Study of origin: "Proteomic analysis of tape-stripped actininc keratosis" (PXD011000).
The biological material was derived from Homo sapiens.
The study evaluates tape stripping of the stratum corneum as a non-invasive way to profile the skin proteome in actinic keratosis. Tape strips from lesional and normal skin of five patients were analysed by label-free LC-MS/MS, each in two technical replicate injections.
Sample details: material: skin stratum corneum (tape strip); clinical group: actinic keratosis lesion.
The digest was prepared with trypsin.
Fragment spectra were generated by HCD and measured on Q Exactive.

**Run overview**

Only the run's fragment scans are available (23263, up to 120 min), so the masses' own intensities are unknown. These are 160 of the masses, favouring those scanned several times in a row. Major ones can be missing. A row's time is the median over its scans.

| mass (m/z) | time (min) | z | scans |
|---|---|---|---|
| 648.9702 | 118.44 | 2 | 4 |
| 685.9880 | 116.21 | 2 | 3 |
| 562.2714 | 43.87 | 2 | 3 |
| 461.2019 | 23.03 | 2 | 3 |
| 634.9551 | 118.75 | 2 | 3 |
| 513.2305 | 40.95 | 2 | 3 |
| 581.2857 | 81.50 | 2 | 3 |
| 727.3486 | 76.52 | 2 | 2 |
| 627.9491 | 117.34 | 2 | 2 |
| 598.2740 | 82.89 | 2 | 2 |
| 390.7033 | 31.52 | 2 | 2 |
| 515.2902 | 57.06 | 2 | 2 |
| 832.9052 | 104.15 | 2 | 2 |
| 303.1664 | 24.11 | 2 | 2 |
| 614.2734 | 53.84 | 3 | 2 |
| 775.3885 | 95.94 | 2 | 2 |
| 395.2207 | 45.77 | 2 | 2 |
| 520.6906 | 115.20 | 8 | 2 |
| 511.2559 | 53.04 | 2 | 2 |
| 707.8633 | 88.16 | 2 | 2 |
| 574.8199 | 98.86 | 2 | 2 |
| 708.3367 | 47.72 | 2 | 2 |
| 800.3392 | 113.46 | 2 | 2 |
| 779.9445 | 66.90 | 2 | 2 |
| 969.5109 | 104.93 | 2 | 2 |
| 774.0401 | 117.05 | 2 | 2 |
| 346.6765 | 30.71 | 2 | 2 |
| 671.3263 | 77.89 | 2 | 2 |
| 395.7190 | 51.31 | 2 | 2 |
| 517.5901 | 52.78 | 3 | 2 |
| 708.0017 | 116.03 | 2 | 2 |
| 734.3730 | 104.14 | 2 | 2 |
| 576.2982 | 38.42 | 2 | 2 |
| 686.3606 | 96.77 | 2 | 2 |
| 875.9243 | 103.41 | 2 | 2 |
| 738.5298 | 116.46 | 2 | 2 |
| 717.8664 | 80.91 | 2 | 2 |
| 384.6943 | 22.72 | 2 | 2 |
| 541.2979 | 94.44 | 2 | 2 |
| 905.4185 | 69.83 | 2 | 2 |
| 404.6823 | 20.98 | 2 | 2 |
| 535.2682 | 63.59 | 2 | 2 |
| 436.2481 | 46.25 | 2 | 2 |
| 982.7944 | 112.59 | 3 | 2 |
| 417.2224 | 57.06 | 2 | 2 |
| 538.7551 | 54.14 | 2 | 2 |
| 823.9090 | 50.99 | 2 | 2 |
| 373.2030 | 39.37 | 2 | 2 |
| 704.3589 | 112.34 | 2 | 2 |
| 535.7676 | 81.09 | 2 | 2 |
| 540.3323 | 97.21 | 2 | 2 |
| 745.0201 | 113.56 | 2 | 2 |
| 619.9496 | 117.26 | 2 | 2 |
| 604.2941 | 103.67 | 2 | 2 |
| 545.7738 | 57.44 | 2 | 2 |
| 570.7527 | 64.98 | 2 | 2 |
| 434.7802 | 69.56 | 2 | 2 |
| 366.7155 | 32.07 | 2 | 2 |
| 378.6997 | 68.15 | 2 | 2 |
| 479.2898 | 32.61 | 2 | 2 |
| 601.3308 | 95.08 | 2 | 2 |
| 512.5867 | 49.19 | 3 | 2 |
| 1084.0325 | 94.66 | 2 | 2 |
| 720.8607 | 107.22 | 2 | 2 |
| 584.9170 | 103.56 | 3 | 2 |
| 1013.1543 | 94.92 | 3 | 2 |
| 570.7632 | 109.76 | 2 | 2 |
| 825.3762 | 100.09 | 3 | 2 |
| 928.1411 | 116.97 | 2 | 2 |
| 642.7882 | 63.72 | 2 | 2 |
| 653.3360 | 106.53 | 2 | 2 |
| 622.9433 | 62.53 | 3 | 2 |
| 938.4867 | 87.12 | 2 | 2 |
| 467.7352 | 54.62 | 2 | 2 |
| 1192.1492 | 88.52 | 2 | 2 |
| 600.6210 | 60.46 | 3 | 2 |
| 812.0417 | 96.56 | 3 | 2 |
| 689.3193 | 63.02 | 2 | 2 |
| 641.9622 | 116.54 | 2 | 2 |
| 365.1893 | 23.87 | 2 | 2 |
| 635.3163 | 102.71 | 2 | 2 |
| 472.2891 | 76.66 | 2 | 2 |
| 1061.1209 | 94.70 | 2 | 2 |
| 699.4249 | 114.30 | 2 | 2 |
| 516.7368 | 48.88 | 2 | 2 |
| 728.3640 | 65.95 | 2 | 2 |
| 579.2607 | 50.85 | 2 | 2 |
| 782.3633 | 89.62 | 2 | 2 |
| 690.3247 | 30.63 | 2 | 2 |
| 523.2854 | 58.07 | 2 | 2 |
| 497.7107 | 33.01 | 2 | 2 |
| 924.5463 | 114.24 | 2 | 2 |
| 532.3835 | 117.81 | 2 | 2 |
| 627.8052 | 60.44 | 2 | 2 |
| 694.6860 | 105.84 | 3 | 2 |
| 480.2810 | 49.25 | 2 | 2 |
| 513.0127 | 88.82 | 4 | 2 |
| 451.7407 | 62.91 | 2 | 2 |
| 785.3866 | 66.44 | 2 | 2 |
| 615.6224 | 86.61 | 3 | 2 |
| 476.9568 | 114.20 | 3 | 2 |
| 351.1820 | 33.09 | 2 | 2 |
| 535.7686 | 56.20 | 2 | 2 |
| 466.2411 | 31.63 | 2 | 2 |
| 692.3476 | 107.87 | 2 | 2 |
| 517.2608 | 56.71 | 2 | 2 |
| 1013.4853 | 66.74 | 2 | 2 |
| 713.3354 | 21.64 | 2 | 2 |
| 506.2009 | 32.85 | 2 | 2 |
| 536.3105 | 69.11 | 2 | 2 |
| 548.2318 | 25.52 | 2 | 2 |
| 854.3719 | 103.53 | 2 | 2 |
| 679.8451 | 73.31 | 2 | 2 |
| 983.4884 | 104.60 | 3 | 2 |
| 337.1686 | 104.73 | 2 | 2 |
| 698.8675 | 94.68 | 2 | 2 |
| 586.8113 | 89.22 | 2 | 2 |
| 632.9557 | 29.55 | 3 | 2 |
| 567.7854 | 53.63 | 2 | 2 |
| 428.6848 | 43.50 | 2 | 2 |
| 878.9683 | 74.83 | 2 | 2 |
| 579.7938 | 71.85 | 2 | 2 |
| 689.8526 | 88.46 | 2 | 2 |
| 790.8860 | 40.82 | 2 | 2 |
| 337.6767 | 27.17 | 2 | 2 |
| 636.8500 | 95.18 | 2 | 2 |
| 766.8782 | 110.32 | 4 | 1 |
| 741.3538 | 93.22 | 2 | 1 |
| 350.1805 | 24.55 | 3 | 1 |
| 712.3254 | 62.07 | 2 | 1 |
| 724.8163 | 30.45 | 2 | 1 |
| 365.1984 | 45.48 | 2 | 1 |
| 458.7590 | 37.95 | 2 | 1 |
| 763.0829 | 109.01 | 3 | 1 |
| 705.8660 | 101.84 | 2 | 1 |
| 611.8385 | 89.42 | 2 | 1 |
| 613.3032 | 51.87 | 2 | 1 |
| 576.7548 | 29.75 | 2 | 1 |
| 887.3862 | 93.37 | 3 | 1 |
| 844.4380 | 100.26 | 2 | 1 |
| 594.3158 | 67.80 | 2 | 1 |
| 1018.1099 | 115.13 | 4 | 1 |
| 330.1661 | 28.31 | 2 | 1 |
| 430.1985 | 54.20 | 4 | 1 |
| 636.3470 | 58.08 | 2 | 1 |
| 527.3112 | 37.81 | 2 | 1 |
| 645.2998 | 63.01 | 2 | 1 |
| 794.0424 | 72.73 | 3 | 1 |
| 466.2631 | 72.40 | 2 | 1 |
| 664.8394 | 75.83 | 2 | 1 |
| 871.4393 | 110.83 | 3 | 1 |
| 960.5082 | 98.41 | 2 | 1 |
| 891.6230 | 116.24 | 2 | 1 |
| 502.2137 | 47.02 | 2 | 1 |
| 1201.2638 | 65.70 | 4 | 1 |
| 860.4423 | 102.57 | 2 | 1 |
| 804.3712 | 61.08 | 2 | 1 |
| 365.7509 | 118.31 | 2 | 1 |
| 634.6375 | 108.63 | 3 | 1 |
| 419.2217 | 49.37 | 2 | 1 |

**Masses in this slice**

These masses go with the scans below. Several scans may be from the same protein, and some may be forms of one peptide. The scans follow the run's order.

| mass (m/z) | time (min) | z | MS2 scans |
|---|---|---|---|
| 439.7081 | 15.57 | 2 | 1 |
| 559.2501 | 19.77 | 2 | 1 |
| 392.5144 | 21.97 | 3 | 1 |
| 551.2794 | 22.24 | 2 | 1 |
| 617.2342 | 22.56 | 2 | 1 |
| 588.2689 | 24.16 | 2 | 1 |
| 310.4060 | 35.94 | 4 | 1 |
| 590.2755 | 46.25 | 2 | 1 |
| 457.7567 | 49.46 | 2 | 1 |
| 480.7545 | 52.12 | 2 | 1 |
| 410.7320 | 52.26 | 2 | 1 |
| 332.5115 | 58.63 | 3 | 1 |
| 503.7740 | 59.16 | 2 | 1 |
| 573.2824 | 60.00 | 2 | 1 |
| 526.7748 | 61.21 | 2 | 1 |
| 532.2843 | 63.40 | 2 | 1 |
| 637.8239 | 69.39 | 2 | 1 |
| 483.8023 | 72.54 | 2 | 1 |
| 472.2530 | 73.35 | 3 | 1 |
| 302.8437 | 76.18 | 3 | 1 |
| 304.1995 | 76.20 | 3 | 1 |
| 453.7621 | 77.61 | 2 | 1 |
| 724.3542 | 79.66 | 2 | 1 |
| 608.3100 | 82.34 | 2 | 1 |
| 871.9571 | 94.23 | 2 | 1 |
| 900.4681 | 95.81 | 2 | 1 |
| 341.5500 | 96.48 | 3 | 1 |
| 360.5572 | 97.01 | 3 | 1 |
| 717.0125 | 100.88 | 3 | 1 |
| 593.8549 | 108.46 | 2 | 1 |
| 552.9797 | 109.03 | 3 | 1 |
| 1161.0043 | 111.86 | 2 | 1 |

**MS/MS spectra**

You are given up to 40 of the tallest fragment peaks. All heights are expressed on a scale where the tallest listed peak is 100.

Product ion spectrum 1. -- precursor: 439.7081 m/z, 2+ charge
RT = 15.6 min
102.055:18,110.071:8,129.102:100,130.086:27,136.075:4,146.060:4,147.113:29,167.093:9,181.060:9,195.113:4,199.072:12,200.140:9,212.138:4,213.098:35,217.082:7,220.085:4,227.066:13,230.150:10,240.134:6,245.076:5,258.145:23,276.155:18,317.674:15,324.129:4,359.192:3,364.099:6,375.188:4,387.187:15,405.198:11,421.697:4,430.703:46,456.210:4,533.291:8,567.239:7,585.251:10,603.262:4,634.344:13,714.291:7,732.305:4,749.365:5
Assignment: EDTKEEK (confidence 0.99)
Source protein: Serpin B3 (SERPINB3, P29508)
Assigned peaks: y1-H2O = 129.10, prec-H2O++ = 430.70, y1 = 147.11, y1-NH3 = 130.09, y2-H2O = 258.15, y2 = 276.16, a1 = 102.06, y5++ = 317.67, y3-H2O = 387.19, b2-H2O = 227.07, y5 = 634.34, y3 = 405.20, internal-TK = 230.15, b5-H2O = 585.25, y4 = 533.29, b6-H2O = 714.29, a2 = 217.08, b2 = 245.08, y6 = 749.37, b4-H2O = 456.21, b5 = 603.26, internal-TK-H2O = 212.14, b6 = 732.31, y6++ = 375.19, internal-TKE = 359.19

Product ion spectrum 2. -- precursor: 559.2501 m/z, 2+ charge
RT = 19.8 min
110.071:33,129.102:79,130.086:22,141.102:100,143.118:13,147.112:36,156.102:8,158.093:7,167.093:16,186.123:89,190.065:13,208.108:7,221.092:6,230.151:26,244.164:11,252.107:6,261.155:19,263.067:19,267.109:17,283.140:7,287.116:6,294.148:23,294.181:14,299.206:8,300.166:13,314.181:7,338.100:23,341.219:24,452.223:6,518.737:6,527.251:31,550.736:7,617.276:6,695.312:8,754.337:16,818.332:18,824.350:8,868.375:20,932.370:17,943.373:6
Assignment: (cam)-KNHEEEM(ox)K (confidence 0.85) / K(cam)NHEEEM(ox)K (confidence 0.05)
The site of the modification is ambiguous.
Source protein: Keratin, type I cytoskeletal 10 (KRT10, P13645) (or a close relative)
Assigned peaks (top candidate): b1 = 186.12, y1-H2O = 129.10, y1 = 147.11, imm(H) = 110.07, prec-CH4SO++ = 527.25, y2-CH4SO = 230.15, y2 = 294.15, y1-NH3 = 130.09, y7-CH4SO = 868.38, y6 = 818.33, y7 = 932.37, y6-CH4SO = 754.34, b2 = 300.17, b6 = 824.35, b5 = 695.31, prec-NH3++ = 550.74, b2-NH3 = 283.14, y5-CH4SO = 617.28

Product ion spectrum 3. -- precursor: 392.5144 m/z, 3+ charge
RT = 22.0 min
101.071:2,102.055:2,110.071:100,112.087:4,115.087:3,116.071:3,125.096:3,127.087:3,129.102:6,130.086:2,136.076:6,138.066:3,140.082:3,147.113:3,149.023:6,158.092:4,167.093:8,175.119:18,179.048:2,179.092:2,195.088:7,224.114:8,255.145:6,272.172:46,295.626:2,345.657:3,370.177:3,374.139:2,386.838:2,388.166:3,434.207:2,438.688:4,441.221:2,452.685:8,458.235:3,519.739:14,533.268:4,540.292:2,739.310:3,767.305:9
Assignment: HGNSH(cam)QGEPR (confidence 0.70)
Source protein: Keratin, type I cytoskeletal 10 (KRT10, P13645) (or a close relative), if the peptide is right
Assigned peaks: imm(H) = 110.07, y2 = 272.17, y1 = 175.12, y9++ = 519.74, a2 = 167.09, b8++ = 452.69, b2 = 195.09, y2-NH3 = 255.15, y1-NH3 = 158.09, imm(R-NH3) = 112.09, y4 = 458.24, b7++ = 388.17, imm(E) = 102.06, b5++ = 295.63, imm(Q) = 101.07, y7++ = 434.21, prec-NH3+++ = 386.84

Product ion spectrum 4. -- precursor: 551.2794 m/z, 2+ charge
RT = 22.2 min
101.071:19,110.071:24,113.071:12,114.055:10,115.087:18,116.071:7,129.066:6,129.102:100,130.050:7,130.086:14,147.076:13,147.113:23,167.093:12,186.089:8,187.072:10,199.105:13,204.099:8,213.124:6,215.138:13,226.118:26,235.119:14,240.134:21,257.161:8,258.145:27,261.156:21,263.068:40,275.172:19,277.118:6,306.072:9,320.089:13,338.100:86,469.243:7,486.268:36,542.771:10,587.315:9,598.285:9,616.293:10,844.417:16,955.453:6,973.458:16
Assignment: KEEQRHM(ox)K (confidence 0.98)
Source protein: Structural maintenance of chromosomes protein 1A (SMC1A, Q14683)
Assigned peaks: y1-H2O = 129.10, b2 = 258.15, imm(H) = 110.07, y1 = 147.11, b2-H2O = 240.13, imm(Q) = 101.07, y6 = 844.42, y7 = 973.46, y1-NH3 = 130.09, prec-NH3++ = 542.77, y4 = 587.32, b7 = 955.45, y2-NH3 = 277.12

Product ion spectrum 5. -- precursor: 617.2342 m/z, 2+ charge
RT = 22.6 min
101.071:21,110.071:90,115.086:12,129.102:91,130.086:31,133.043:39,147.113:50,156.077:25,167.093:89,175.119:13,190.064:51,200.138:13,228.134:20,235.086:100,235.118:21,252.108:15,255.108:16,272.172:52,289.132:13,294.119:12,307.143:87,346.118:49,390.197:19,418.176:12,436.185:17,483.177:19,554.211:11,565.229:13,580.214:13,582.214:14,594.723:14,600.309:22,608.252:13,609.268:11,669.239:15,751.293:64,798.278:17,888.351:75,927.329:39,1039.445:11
Assignment: (cam)-C(cam)QHGEEEC(cam)K (confidence 0.75)
Source protein: Gamma-interferon-inducible lysosomal thiol reductase (IFI30, P13284), if the peptide is right
Assigned peaks: y1-H2O = 129.10, imm(H) = 110.07, y2 = 307.14, y7 = 888.35, y6 = 751.29, a1 = 190.06, y1 = 147.11, b2 = 346.12, imm(C(cam)) = 133.04, b7 = 927.33, y1-NH3 = 130.09, imm(Q) = 101.07, b3 = 483.18, y3 = 436.19, b6 = 798.28, b5 = 669.24, y4 = 565.23, y2-H2O = 289.13, y3-H2O = 418.18

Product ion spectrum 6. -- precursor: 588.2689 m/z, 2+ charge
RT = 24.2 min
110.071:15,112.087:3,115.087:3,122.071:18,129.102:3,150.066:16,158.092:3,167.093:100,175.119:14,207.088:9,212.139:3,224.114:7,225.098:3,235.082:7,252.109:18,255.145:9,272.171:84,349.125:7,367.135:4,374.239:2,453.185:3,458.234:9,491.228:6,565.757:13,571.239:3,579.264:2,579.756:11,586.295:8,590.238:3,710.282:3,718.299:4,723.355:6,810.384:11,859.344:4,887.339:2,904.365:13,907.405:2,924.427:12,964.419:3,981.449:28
Assignment: (cam)-HGNSHQGEPR (confidence 0.45) / H(cam)GNSHQGEPR (confidence 0.45)
The site of the modification is ambiguous.
Source protein: Keratin, type I cytoskeletal 10 (KRT10, P13645) (or a close relative)
Assigned peaks (top candidate): a1 = 167.09, y2 = 272.17, y9 = 981.45, b2 = 252.11, imm(H) = 110.07, y1 = 175.12, b8 = 904.37, y8 = 924.43, y7 = 810.38, prec-NH3++ = 579.76, internal-SH-H2O = 207.09, y2-NH3 = 255.15, y4 = 458.23, y5 = 586.30, a2 = 224.11, b3-NH3 = 349.13, y6 = 723.36, y9++ = 491.23, b6 = 718.30, internal-SH = 225.10, imm(R-NH3) = 112.09, b4 = 453.19, b5 = 590.24, y9-NH3 = 964.42, y1-NH3 = 158.09, y8-NH3 = 907.41, prec-H2O++ = 579.26, b8-NH3 = 887.34

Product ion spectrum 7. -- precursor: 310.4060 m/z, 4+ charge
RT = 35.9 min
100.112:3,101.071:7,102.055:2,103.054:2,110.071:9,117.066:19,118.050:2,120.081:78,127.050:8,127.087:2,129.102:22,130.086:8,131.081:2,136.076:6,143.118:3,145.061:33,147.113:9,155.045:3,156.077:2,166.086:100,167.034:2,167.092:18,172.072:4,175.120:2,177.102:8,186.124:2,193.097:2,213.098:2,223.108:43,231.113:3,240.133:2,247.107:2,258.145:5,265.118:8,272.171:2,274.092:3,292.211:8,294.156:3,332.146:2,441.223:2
Assignment: SGNVH(cam)HQFQK (confidence 0.20) / SGNVHH(cam)QFQK (confidence 0.20)
The site of the modification is ambiguous.
Source protein: Serpin B3 (SERPINB3, P29508) (or a close relative), if the peptide is right
Assigned peaks (top candidate): imm(F) = 120.08, b2 = 145.06, y1-H2O = 129.10, a2 = 117.07, imm(H) = 110.07, y1 = 147.11, y1-NH3 = 130.09, b2-H2O = 127.05, imm(Q) = 101.07, y2-NH3 = 258.15, a3 = 231.11, y6++ = 441.22

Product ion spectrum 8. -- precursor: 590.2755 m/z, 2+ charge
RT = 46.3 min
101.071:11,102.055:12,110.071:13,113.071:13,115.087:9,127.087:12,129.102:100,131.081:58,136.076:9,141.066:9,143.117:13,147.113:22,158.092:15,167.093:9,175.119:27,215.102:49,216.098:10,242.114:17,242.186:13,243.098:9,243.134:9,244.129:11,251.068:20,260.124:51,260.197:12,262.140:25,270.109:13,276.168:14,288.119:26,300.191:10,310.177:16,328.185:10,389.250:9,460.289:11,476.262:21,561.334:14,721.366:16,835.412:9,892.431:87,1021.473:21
Assignment: (cam)-TEGNC(cam)TALTR (confidence 0.85)
Source protein: Cornulin (CRNN, Q9UBG3)
Assigned peaks: y8 = 892.43, a1 = 131.08, a2 = 260.12, y1 = 175.12, b2 = 288.12, y9 = 1021.47, y6 = 721.37, y1-NH3 = 158.09, y2 = 276.17, y5 = 561.33, b2-H2O = 270.11, imm(E) = 102.06, y4 = 460.29, y3 = 389.25, y7 = 835.41

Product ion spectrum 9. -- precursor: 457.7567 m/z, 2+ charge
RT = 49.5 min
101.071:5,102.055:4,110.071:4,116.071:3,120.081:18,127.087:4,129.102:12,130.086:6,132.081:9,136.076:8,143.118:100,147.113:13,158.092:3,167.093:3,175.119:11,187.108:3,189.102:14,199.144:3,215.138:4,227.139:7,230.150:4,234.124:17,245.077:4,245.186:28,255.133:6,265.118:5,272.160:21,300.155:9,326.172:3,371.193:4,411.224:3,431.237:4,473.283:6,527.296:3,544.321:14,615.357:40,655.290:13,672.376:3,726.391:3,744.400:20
Assignment: (cam)-LEAAAQVR (confidence 0.85)
Source protein: Puromycin-sensitive aminopeptidase (NPEPPS, P55786) (or a close relative)
Assigned peaks: a1 = 143.12, y6 = 615.36, a2 = 272.16, y7 = 744.40, y5 = 544.32, y1 = 175.12, b2 = 300.16, y4 = 473.28, imm(Q) = 101.07, imm(E) = 102.06, b3 = 371.19, y1-NH3 = 158.09, y7-H2O = 726.39, y5-NH3 = 527.30

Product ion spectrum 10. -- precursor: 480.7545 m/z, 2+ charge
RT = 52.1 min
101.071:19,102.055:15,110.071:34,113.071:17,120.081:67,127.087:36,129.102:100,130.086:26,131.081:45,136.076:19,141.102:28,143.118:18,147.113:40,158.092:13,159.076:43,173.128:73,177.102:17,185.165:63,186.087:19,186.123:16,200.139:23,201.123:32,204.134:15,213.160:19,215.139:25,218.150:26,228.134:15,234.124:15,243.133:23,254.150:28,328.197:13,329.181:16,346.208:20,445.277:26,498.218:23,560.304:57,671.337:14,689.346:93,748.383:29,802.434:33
Assignment: ASLEDVQAK (confidence 0.99)
Source protein: Serpin B3 (SERPINB3, P29508)
Assigned peaks: y1-H2O = 129.10, y6 = 689.35, y5 = 560.30, a2 = 131.08, b2 = 159.08, y1 = 147.11, y7 = 802.43, y2-NH3 = 201.12, b3-H2O = 254.15, y2 = 218.15, y1-NH3 = 130.09, y4 = 445.28, internal-LE-CO = 215.14, y2-H2O = 200.14, b5-H2O = 498.22, internal-LE = 243.13, y3 = 346.21, imm(Q) = 101.07, y3-NH3 = 329.18, internal-VQ = 228.13, imm(E) = 102.06, y6-H2O = 671.34, y3-H2O = 328.20

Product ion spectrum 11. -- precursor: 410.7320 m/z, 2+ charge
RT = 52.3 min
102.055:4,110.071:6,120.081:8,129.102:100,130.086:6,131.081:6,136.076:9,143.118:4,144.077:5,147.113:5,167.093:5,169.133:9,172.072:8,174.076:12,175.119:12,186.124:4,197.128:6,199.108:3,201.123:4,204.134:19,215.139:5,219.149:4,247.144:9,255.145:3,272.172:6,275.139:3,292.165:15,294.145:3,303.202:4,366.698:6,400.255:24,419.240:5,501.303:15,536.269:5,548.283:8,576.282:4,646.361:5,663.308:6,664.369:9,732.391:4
Assignment: (cam)-VYTPVGK (confidence 0.90)
Source protein: Puromycin-sensitive aminopeptidase (NPEPPS, P55786) (or a close relative)
Assigned peaks: a1 = 129.10, y4 = 400.26, y2 = 204.13, a2 = 292.17, y5 = 501.30, internal-PV-CO = 169.13, y6 = 664.37, imm(Y) = 136.08, internal-PV = 197.13, y1-NH3 = 130.09, y1 = 147.11, y6-H2O = 646.36, y2-H2O = 186.12, y3 = 303.20, internal-TP = 199.11

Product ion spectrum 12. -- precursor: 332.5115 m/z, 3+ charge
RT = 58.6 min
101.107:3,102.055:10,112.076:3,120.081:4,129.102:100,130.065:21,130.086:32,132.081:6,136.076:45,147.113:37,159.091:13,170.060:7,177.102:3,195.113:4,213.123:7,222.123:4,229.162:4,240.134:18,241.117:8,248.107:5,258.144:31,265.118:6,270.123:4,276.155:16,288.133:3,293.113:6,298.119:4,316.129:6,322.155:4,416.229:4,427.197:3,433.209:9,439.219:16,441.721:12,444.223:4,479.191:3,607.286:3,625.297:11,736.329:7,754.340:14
Assignment: IKEWYEK (confidence 0.99)
Source protein: Keratin, type I cytoskeletal 10 (KRT10, P13645) (or a close relative)
Assigned peaks: y1-H2O = 129.10, imm(Y) = 136.08, y1 = 147.11, y1-NH3 = 130.09, y2-H2O = 258.14, y3 = 439.22, y2 = 276.16, y5 = 754.34, imm(W) = 159.09, y6++ = 441.72, y4 = 625.30, imm(E) = 102.06, y6-NH3++ = 433.21, y5-H2O = 736.33, internal-YE = 293.11, internal-EW = 316.13, internal-YE-CO = 265.12, internal-KEW = 444.22, internal-EW-H2O = 298.12, imm(K) = 101.11, internal-EWY = 479.19, y4-H2O = 607.29, internal-EW-CO = 288.13

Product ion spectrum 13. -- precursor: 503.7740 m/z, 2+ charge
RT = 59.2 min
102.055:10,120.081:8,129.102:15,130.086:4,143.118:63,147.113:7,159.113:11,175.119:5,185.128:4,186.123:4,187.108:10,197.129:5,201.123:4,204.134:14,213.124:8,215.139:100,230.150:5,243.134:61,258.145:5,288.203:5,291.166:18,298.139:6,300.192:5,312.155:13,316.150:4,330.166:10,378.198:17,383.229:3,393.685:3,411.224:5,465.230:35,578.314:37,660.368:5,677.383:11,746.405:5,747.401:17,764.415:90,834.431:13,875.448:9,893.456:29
Assignment: IESVLSSSGK (confidence 0.99)
Source protein: Ganglioside GM2 activator (GM2A, P17900)
Assigned peaks: a2 = 215.14, y8 = 764.42, b2 = 243.13, y6 = 578.31, y5 = 465.23, y9 = 893.46, y3 = 291.17, y4 = 378.20, y1-H2O = 129.10, y2 = 204.13, b3-H2O = 312.16, y7 = 677.38, y2-NH3 = 187.11, b3 = 330.17, imm(E) = 102.06, y9-H2O = 875.45, y1 = 147.11, internal-ESV-H2O = 298.14, y8-H2O = 746.41, b4-H2O = 411.22, internal-SVL = 300.19, y2-H2O = 186.12, internal-LS = 201.12, internal-ESV = 316.15, y1-NH3 = 130.09

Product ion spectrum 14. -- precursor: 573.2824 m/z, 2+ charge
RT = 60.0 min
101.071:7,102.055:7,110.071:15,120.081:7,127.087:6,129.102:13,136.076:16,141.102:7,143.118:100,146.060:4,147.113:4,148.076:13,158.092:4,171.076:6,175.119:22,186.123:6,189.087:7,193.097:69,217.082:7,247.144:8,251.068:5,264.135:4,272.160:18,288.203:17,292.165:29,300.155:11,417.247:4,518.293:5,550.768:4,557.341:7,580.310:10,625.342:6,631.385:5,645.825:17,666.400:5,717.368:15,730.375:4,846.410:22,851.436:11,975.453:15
Assignment: (cam)-LEEHYELR (confidence 0.90)
Source protein: Plasminogen activator inhibitor 2 (SERPINB2, P05120)
Assigned peaks: a1 = 143.12, y1 = 175.12, y6 = 846.41, a2 = 272.16, y2 = 288.20, imm(Y) = 136.08, y5 = 717.37, imm(H) = 110.07, y7 = 975.45, b2 = 300.16, y4 = 580.31, imm(E) = 102.06, y1-NH3 = 158.09, y3 = 417.25

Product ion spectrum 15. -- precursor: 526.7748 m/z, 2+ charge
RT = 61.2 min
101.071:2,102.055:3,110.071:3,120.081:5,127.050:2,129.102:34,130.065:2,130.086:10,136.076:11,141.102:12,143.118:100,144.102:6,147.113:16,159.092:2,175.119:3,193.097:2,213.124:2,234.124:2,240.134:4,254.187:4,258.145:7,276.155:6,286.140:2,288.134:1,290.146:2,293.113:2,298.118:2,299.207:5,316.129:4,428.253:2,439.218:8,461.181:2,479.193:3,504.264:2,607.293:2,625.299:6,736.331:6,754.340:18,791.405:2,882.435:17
Compared with scan 12, this peptide measures about 57.02 Da heavier. Shared peaks include that scan's y1, y2, y3, y4 and y5.
Assignment: (cam)-IKEWYEK (confidence 0.90)
Source protein: Keratin, type I cytoskeletal 10 (KRT10, P13645) (or a close relative)
Assigned peaks: a1 = 143.12, y1-H2O = 129.10, y5 = 754.34, y6 = 882.44, y1 = 147.11, imm(Y) = 136.08, y1-NH3 = 130.09, y3 = 439.22, y2-H2O = 258.15, y4 = 625.30, y2 = 276.16, y5-H2O = 736.33, b2 = 299.21, internal-EW = 316.13, imm(E) = 102.06, internal-EWY = 479.19, internal-YE = 293.11, internal-EW-H2O = 298.12, b3 = 428.25, imm(W) = 159.09, internal-EWY-H2O = 461.18, y4-H2O = 607.29, internal-EW-CO = 288.13

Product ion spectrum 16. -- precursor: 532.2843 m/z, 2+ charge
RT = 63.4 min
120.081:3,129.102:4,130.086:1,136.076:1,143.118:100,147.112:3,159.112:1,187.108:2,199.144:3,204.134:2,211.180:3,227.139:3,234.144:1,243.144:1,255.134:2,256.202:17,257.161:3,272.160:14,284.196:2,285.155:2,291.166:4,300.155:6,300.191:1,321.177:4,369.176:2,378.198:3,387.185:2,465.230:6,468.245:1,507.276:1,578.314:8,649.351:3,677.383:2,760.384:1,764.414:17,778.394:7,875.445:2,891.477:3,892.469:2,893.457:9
Relative to scan 13, the neutral mass is about 57.02 Da heavier. The peaks in common include that scan's y2, y3, y4, y5, y6, y7, y8 and y9. Moved by the same mass: scan 13's b2 to 300.16, b3 to 387.19.
Assignment: (cam)-IESVLSSSGK (confidence 0.85)
Source protein: Ganglioside GM2 activator (GM2A, P17900)
Assigned peaks: a1 = 143.12, y8 = 764.41, a2 = 272.16, y9 = 893.46, y6 = 578.31, b2 = 300.16, y5 = 465.23, y1-H2O = 129.10, y3 = 291.17, y4 = 378.20, y1 = 147.11, b3-H2O = 369.18, y7 = 677.38, y2 = 204.13, y9-H2O = 875.45, y2-NH3 = 187.11, b3 = 387.19, y1-NH3 = 130.09, b4-H2O = 468.25, internal-SVL = 300.19

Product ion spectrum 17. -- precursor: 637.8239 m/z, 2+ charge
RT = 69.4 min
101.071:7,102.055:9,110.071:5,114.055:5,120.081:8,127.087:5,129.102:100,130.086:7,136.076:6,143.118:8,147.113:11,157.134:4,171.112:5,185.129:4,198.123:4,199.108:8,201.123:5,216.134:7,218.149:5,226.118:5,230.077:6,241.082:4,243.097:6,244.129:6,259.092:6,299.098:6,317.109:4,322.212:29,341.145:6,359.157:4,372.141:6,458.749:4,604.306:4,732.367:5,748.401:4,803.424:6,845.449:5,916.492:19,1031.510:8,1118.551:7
Assignment: (cam)-VSDPAC(cam)GSIIAK (confidence 0.90)
Source protein: Deoxyribonuclease-1-like 2 (DNASE1L2, Q92874)
Assigned peaks: a1 = 129.10, y9 = 916.49, y1 = 147.11, y10 = 1031.51, y1-NH3 = 130.09, a2 = 216.13, y11 = 1118.55, b2 = 244.13, b3-H2O = 341.15, b2-H2O = 226.12, y2 = 218.15, y2-NH3 = 201.12, internal-IA-CO = 157.13, internal-IA = 185.13, y9++ = 458.75, b3 = 359.16, y7 = 748.40

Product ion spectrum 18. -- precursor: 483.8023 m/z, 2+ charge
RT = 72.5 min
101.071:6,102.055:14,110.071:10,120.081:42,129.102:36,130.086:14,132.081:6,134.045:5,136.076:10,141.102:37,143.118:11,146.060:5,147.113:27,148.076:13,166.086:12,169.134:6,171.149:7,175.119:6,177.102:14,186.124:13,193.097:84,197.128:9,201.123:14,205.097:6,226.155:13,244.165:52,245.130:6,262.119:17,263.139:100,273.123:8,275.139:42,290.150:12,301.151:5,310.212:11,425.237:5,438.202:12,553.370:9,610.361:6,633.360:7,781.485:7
Assignment: (cam)-KDIPVLPK (confidence 0.80) / K(cam)DIPVLPK (confidence 0.10)
The site of the modification is ambiguous.
Source protein: Mucin-like protein 1 (MUCL1, Q96DR8)
Assigned peaks (top candidate): y2 = 244.17, y1-H2O = 129.10, y1 = 147.11, y1-NH3 = 130.09, y2-H2O = 226.16, b1 = 186.12, y5 = 553.37, y7 = 781.49, b5 = 610.36, b2 = 301.15

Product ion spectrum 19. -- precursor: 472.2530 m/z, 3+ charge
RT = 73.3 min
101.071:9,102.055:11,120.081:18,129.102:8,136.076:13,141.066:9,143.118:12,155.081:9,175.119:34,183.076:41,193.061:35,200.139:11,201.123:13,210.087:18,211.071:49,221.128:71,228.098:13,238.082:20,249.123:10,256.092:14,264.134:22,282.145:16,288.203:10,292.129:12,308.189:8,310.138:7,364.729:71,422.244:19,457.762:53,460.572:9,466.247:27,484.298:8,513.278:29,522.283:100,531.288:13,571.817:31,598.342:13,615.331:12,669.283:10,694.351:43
Assignment: (cam)-QSVEADINGLRR (confidence 0.85)
Source protein: Keratin, type I cytoskeletal 10 (KRT10, P13645) (or a close relative)
Assigned peaks: y9++ = 522.28, y6++ = 364.73, y8++ = 457.76, y1 = 175.12, y10++ = 571.82, y9-H2O++ = 513.28, prec-H2O+++ = 466.25, y7++ = 422.24, b2-NH3 = 256.09, y5-NH3 = 598.34, y11++ = 615.33, imm(E) = 102.06, b6-H2O = 669.28, imm(Q) = 101.07, y4-NH3 = 484.30, y5++ = 308.19

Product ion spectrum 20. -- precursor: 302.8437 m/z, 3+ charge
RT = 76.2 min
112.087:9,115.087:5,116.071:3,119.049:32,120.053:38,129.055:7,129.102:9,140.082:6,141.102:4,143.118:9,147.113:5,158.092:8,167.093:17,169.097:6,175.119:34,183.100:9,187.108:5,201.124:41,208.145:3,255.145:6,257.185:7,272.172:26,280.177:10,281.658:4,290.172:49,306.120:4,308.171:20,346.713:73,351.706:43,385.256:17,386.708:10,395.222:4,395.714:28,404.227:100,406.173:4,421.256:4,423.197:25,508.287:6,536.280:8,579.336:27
Assignment: VDLH(cam)LPR (confidence 0.90)
Source protein: Serpin B3 (SERPINB3, P29508) (or a close relative)
Assigned peaks: y6++ = 404.23, y5++ = 346.71, y4++ = 290.17, y1 = 175.12, y6-NH3++ = 395.71, y4 = 579.34, y2 = 272.17, internal-DLH(cam) = 423.20, internal-LH(cam) = 308.17, y3 = 385.26, internal-LH(cam)-CO = 280.18, imm(R-NH3) = 112.09, y1-NH3 = 158.09, internal-DLH(cam)L = 536.28, y2-NH3 = 255.15, a2 = 187.11, y6-H2O++ = 395.22, y4-NH3++ = 281.66, internal-LH(cam)L = 421.26

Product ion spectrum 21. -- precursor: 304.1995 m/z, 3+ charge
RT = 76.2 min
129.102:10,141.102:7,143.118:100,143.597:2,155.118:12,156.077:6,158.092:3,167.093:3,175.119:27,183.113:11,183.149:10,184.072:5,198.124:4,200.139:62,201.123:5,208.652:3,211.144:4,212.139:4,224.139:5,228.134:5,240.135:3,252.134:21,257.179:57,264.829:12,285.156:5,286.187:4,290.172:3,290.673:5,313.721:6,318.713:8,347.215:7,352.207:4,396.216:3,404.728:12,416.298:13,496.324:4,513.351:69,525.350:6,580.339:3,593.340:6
Assignment: GLNLKIPR (confidence 0.55) / AVVQLKPR (confidence 0.30)
Another sequence also explains some of the peaks.
Source protein: Protein FAM135B (FAM135B, Q49AJ0), if the peptide is right
Assigned peaks (top candidate): a2 = 143.12, y4 = 513.35, internal-LN-CO = 200.14, y4++ = 257.18, y1 = 175.12, internal-IP-CO = 183.15, y5++ = 313.72, internal-LN = 228.13, b3 = 285.16, internal-IP = 211.14, y4-NH3 = 496.32, y1-NH3 = 158.09

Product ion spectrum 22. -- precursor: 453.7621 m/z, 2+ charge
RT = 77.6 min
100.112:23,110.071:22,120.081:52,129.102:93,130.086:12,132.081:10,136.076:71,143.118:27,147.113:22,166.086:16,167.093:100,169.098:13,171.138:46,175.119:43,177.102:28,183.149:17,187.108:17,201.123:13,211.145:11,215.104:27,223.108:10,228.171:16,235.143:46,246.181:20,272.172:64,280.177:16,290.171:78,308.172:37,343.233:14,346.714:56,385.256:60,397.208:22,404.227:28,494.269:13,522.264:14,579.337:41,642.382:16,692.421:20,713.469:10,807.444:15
The same neutral mass as scan 20, at another charge. The peaks in common include scan 20's y1, y2, y3, y4, y4++, y5++ and y6++.
Assignment: VDLH(cam)LPR (confidence 0.90)
Source protein: Serpin B3 (SERPINB3, P29508) (or a close relative)
Assigned peaks: y4++ = 290.17, y2 = 272.17, y3 = 385.26, y5++ = 346.71, y1 = 175.12, y4 = 579.34, y6++ = 404.23, b2 = 215.10, imm(H) = 110.07, y5 = 692.42, a2 = 187.11, y6 = 807.44, b4 = 522.26, a4 = 494.27

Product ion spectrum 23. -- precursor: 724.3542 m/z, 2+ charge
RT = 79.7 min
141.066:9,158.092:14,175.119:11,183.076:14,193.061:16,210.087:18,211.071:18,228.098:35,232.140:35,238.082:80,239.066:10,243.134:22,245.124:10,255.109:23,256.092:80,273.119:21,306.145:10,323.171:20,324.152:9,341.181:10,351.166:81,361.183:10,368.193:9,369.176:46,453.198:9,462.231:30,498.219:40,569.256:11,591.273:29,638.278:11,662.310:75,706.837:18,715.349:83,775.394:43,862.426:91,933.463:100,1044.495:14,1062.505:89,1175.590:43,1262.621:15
Assignment: unassigned

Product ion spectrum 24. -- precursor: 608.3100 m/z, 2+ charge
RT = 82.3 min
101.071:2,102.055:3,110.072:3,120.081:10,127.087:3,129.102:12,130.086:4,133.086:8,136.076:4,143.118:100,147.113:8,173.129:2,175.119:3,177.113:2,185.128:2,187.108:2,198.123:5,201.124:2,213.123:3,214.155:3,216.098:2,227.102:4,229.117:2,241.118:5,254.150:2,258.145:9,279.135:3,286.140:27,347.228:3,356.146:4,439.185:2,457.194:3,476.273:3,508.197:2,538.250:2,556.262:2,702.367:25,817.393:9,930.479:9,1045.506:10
Assignment: (cam)-IDIDPEETVK (confidence 0.85)
Source protein: UV excision repair protein RAD23 homolog B (RAD23B, P54727)
Assigned peaks: a1 = 143.12, b2 = 286.14, y6 = 702.37, y1-H2O = 129.10, y9 = 1045.51, y8 = 930.48, a2 = 258.15, y7 = 817.39, y1 = 147.11, internal-PEE = 356.15, y1-NH3 = 130.09, internal-PE = 227.10, y3 = 347.23, y4 = 476.27, internal-PEET = 457.19, imm(E) = 102.06, internal-TV = 201.12, internal-TV-CO = 173.13, internal-PEETV = 556.26, internal-DI = 229.12

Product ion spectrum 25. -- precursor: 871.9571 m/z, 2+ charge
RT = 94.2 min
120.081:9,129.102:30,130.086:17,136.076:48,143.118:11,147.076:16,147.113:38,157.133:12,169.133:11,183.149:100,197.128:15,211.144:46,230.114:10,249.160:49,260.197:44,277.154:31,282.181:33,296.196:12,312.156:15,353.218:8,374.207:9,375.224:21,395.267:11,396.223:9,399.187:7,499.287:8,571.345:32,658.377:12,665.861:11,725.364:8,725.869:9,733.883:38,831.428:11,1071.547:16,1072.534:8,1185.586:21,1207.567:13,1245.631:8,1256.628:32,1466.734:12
Assignment: LYPIANGNNQSPVDIK (confidence 0.99)
Source protein: Carbonic anhydrase 1 (CA1, P00915)
Assigned peaks: internal-PI-CO = 183.15, a2 = 249.16, imm(Y) = 136.08, internal-PI = 211.14, y2 = 260.20, y1 = 147.11, y14++ = 733.88, internal-PIA = 282.18, y12 = 1256.63, y5 = 571.35, b2 = 277.15, y1-H2O = 129.10, y11 = 1185.59, y3 = 375.22, y1-NH3 = 130.09, y10 = 1071.55, internal-PV = 197.13, internal-PVD = 312.16, y6 = 658.38, internal-PV-CO = 169.13, b3 = 374.21, internal-PIAN = 396.22, y14-NH3++ 13C = 725.87, y14-NH3++ = 725.36, internal-SPVD = 399.19

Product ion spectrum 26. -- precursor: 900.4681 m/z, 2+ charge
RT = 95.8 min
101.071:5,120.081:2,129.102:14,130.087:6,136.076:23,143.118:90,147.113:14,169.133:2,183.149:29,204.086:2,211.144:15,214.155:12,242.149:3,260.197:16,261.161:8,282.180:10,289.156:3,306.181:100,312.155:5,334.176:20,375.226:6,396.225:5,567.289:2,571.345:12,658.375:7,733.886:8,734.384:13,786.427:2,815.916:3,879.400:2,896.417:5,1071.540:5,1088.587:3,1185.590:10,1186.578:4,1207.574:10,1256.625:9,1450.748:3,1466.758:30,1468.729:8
Against scan 25, this peptide measures about 57.02 Da heavier. Shared peaks include that scan's y2, y3, y5, y6, y10, y11, y12 and y14++. Moved by the same mass: scan 25's b2 to 334.18.
Assignment: (cam)-LYPIANGNNQSPVDIK (confidence 0.70)
Source protein: Carbonic anhydrase 1 (CA1, P00915), if the peptide is right
Assigned peaks: a2 = 306.18, a1 = 143.12, y14 = 1466.76, internal-PI-CO = 183.15, imm(Y) = 136.08, b2 = 334.18, y2 = 260.20, internal-PI = 211.14, y1-H2O = 129.10, y1 = 147.11, y14++ 13C = 734.38, y5 = 571.35, internal-PIA = 282.18, y11 = 1185.59, y12 = 1256.63, y14++ = 733.89, y6 = 658.38, y1-NH3 = 130.09, y3 = 375.23, y10 = 1071.54, internal-PIAN = 396.23, imm(Q) = 101.07, internal-PVD = 312.16, internal-PIANGN = 567.29

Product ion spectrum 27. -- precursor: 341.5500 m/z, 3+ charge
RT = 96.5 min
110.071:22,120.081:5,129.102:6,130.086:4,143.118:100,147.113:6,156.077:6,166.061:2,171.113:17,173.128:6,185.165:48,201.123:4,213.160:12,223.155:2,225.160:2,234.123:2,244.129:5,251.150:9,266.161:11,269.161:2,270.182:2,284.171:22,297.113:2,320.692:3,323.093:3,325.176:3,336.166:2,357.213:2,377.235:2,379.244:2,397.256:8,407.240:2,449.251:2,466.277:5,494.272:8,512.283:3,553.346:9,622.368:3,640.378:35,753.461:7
Assignment: GLVLSGVLHK (confidence 0.99)
Source protein: Serpin B3 (SERPINB3, P29508)
Assigned peaks: a2 = 143.12, internal-LV-CO = 185.17, y6 = 640.38, y2 = 284.17, imm(H) = 110.07, b2 = 171.11, internal-LV = 213.16, y2-H2O = 266.16, y5 = 553.35, internal-LH = 251.15, y3 = 397.26, y7 = 753.46, y1-H2O = 129.10, internal-LS-CO = 173.13, y1 = 147.11, internal-SGV = 244.13, internal-LS = 201.12, y1-NH3 = 130.09, y6++ = 320.69, y6-H2O = 622.37, y3-H2O = 379.24, b3 = 270.18, internal-LH-CO = 223.16, y7++ = 377.24, internal-VLSG = 357.21, internal-GVLH = 407.24

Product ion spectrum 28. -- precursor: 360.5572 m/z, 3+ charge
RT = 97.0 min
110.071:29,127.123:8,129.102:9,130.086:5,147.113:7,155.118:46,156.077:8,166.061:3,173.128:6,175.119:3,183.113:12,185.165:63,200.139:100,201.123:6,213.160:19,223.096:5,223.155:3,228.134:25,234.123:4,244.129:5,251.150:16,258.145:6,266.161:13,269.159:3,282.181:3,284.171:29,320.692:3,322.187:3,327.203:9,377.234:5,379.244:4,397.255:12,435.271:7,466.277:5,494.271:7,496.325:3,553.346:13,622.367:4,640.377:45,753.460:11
Compared with scan 27, the neutral mass is about 57.02 Da heavier. Recurring here: scan 27's y1, y2, y3, y5, y6, y6++, y7 and y7++. Shifted by that mass: that scan's b2 to 228.13, b3 to 327.20.
Assignment: (cam)-GLVLSGVLHK (confidence 0.70)
Source protein: Serpin B3 (SERPINB3, P29508), if the peptide is right
Assigned peaks: a2 = 200.14, internal-LV-CO = 185.17, y6 = 640.38, y2 = 284.17, imm(H) = 110.07, b2 = 228.13, internal-LV = 213.16, internal-LH = 251.15, y2-H2O = 266.16, y5 = 553.35, internal-LS-H2O = 183.11, y3 = 397.26, y7 = 753.46, b3 = 327.20, y1-H2O = 129.10, y1 = 147.11, internal-LSG = 258.15, internal-LS-CO = 173.13, internal-LS = 201.12, internal-SGV = 244.13, y1-NH3 = 130.09, y7++ = 377.23, y6-H2O = 622.37, y3-H2O = 379.24, y6++ = 320.69, y4 = 496.33, internal-LH-CO = 223.16

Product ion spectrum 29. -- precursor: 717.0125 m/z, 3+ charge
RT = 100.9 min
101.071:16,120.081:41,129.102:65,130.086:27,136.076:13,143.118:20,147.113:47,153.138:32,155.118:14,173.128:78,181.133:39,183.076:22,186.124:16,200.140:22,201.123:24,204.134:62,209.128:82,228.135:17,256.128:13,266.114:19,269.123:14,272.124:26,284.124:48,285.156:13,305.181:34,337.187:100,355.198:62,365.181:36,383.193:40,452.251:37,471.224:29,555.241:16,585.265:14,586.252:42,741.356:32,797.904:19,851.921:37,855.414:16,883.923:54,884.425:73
Assignment: (pyro)-QATVGDINTERPGM(ox)LDFTGK (confidence 0.98)
Source protein: Acyl-CoA-binding protein (DBI, P07108)
Assigned peaks: internal-TV-CO = 173.13, y8 = 884.43, y1-H2O = 129.10, y2 = 204.13, a4 = 355.20, y16++ = 883.92, b3 = 284.12, y1 = 147.11, imm(F) = 120.08, b4 = 383.19, y16-CH4SO++ = 851.92, y4 = 452.25, b4-H2O = 365.18, y3 = 305.18, y13++ = 741.36, y1-NH3 = 130.09, internal-VGD = 272.12, internal-TV = 201.12, internal-IN-CO = 200.14, b2 = 183.08, b3-H2O = 266.11, y14++ = 797.90, internal-IN = 228.14, y15++ = 855.41, imm(Q) = 101.07, b6 = 555.24, y2-H2O = 186.12, a3 = 256.13

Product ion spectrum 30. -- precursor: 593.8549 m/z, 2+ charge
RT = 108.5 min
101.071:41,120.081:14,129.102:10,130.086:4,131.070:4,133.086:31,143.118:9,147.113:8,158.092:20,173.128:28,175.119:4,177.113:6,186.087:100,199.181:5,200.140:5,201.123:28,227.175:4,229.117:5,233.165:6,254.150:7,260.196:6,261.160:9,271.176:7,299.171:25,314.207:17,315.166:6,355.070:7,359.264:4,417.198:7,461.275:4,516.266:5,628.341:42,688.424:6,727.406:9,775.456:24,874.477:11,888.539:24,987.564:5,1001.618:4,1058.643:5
Assignment: (cam)-AGIISTVEVLK (confidence 0.85)
Source protein: Puromycin-sensitive aminopeptidase (NPEPPS, P55786)
Assigned peaks: b2 = 186.09, a1 = 101.07, internal-IS = 201.12, internal-IS-CO = 173.13, b3 = 299.17, y8 = 888.54, y7 = 775.46, a2 = 158.09, internal-IIS = 314.21, y1-H2O = 129.10, y1 = 147.11, a3 = 271.18, internal-STVE = 417.20, y2 = 260.20, y6 = 688.42, internal-II-CO = 199.18, y10 = 1058.64, internal-VE = 229.12, y1-NH3 = 130.09, y3 = 359.26, y9 = 1001.62, internal-II = 227.18

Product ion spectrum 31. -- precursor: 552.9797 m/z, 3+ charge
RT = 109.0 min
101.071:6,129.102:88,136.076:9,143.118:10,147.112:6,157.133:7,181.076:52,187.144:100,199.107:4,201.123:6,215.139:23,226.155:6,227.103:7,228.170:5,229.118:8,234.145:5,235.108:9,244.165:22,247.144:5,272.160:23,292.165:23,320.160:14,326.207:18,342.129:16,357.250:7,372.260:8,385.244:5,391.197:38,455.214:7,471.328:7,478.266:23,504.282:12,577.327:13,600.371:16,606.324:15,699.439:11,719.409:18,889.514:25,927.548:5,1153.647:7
Assignment: (cam)-VYALPEDLVEVKPK (confidence 0.70)
Source protein: Plastin-3 (PLS3, P13797), if the peptide is right
Assigned peaks: a1 = 129.10, b3 = 391.20, a2 = 292.17, y2 = 244.17, y5 = 600.37, internal-PED = 342.13, b2 = 320.16, y10++ = 577.33, b4 = 504.28, y6 = 699.44, imm(Y) = 136.08, internal-YA = 235.11, internal-DL = 229.12, y3 = 372.26, internal-LPED = 455.21, y4 = 471.33, internal-PE = 227.10, y10 = 1153.65, internal-DL-CO = 201.12, y2-H2O = 226.16, y1 = 147.11, internal-VK = 228.17, y8 = 927.55, internal-PE-CO = 199.11

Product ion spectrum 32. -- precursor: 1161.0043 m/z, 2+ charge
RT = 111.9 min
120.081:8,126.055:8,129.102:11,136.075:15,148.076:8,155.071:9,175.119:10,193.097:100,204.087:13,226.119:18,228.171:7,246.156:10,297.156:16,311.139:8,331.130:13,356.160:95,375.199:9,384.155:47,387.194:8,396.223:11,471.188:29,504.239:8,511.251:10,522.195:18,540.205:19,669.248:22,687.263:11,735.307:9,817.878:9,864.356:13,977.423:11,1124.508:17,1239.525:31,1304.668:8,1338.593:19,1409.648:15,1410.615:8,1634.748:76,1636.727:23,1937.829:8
Assignment: (cam)-YYSSEPQAVDFLEC(cam)AEEAR (confidence 0.70)
Source protein: Plasminogen activator inhibitor 2 (SERPINB2, P05120), if the peptide is right
Assigned peaks: a1 = 193.10, a2 = 356.16, y14 = 1634.75, b2 = 384.16, y10 = 1239.53, b3 = 471.19, b5-H2O = 669.25, y11 = 1338.59, b4-H2O = 540.21, internal-PQ = 226.12, y9 = 1124.51, internal-PQA = 297.16, y12 = 1409.65, imm(Y) = 136.08, y7 = 864.36, b5 = 687.26, internal-PQAV = 396.22, y8 = 977.42, y2 = 246.16, y1 = 175.12, internal-PQAVD = 511.25, y3 = 375.20, y14++ = 817.88, y6 = 735.31, imm(F) = 120.08, y4 = 504.24, y17 = 1937.83

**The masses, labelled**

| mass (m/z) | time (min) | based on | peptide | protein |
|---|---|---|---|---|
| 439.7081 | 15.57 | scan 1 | EDTKEEK | SERPINB3 |
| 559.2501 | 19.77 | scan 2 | (cam)-KNHEEEM(ox)K (site uncertain) | KRT10 (or a close relative) |
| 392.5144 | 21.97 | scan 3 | HGNSH(cam)QGEPR (uncertain) | KRT10 (or a close relative), if the peptide is right |
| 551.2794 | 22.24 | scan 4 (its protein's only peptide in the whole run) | KEEQRHM(ox)K | SMC1A (rests on one peptide) |
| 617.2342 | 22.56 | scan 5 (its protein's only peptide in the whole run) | (cam)-C(cam)QHGEEEC(cam)K (uncertain) | IFI30, if the peptide is right (rests on one peptide) |
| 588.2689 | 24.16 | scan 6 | (cam)-HGNSHQGEPR (site uncertain) | KRT10 (or a close relative) |
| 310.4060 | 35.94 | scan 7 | SGNVH(cam)HQFQK (only a guess) | SERPINB3 (or a close relative), if the peptide is right |
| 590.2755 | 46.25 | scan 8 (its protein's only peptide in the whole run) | (cam)-TEGNC(cam)TALTR | CRNN (rests on one peptide) |
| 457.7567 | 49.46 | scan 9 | (cam)-LEAAAQVR | NPEPPS (or a close relative) |
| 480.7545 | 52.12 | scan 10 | ASLEDVQAK | SERPINB3 |
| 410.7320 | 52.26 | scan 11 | (cam)-VYTPVGK | NPEPPS (or a close relative) |
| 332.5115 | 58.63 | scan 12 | IKEWYEK | KRT10 (or a close relative) |
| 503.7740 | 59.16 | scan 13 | IESVLSSSGK | GM2A |
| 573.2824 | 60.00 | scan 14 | (cam)-LEEHYELR | SERPINB2 |
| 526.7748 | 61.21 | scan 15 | (cam)-IKEWYEK | KRT10 (or a close relative) |
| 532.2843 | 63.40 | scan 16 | (cam)-IESVLSSSGK | GM2A |
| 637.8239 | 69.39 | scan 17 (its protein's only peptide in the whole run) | (cam)-VSDPAC(cam)GSIIAK | DNASE1L2 (rests on one peptide) |
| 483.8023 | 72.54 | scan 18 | (cam)-KDIPVLPK (site uncertain) | MUCL1 |
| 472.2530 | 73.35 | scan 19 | (cam)-QSVEADINGLRR | KRT10 (or a close relative) |
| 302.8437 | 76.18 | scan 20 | VDLH(cam)LPR | SERPINB3 (or a close relative) |
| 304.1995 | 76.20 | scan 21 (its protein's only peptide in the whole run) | GLNLKIPR (uncertain) | FAM135B, if the peptide is right (rests on one peptide) |
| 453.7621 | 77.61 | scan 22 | VDLH(cam)LPR | SERPINB3 (or a close relative) |
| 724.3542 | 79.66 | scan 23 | unassigned | - |
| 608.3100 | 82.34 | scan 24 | (cam)-IDIDPEETVK | RAD23B |
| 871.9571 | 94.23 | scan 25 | LYPIANGNNQSPVDIK | CA1 |
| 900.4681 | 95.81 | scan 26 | (cam)-LYPIANGNNQSPVDIK (uncertain) | CA1, if the peptide is right |
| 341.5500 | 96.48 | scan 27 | GLVLSGVLHK | SERPINB3 |
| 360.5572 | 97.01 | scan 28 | (cam)-GLVLSGVLHK (uncertain) | SERPINB3, if the peptide is right |
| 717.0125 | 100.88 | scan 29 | (pyro)-QATVGDINTERPGM(ox)LDFTGK | DBI |
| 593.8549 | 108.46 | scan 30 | (cam)-AGIISTVEVLK | NPEPPS |
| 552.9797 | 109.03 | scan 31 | (cam)-VYALPEDLVEVKPK (uncertain) | PLS3, if the peptide is right |
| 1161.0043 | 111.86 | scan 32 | (cam)-YYSSEPQAVDFLEC(cam)AEEAR (uncertain) | SERPINB2, if the peptide is right |

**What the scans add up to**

- Scans 1, 10, 20, 22 and 27: 4 peptides of Serpin B3 (SERPINB3, P29508). These scans cover residues 193-199, 222-230, 280-286 and 322-331 of its 390 residues. 1 of the peptides could also come from a close relative. Scans 7 and 28 may belong here too.
- Scans 2, 6, 12, 15 and 19: 4 peptides of Keratin, type I cytoskeletal 10 (KRT10, P13645). These scans cover residues 178-194, 246-257 and 285-292 of its 584 residues. 2 of the peptides could also come from a close relative. Scan 3 may belong here too.
- Scans 9, 11 and 30: 3 peptides of Puromycin-sensitive aminopeptidase (NPEPPS, P55786). These scans cover residues 80-87, 268-274 and 628-638 of its 919 residues. 2 of the peptides could also come from a close relative.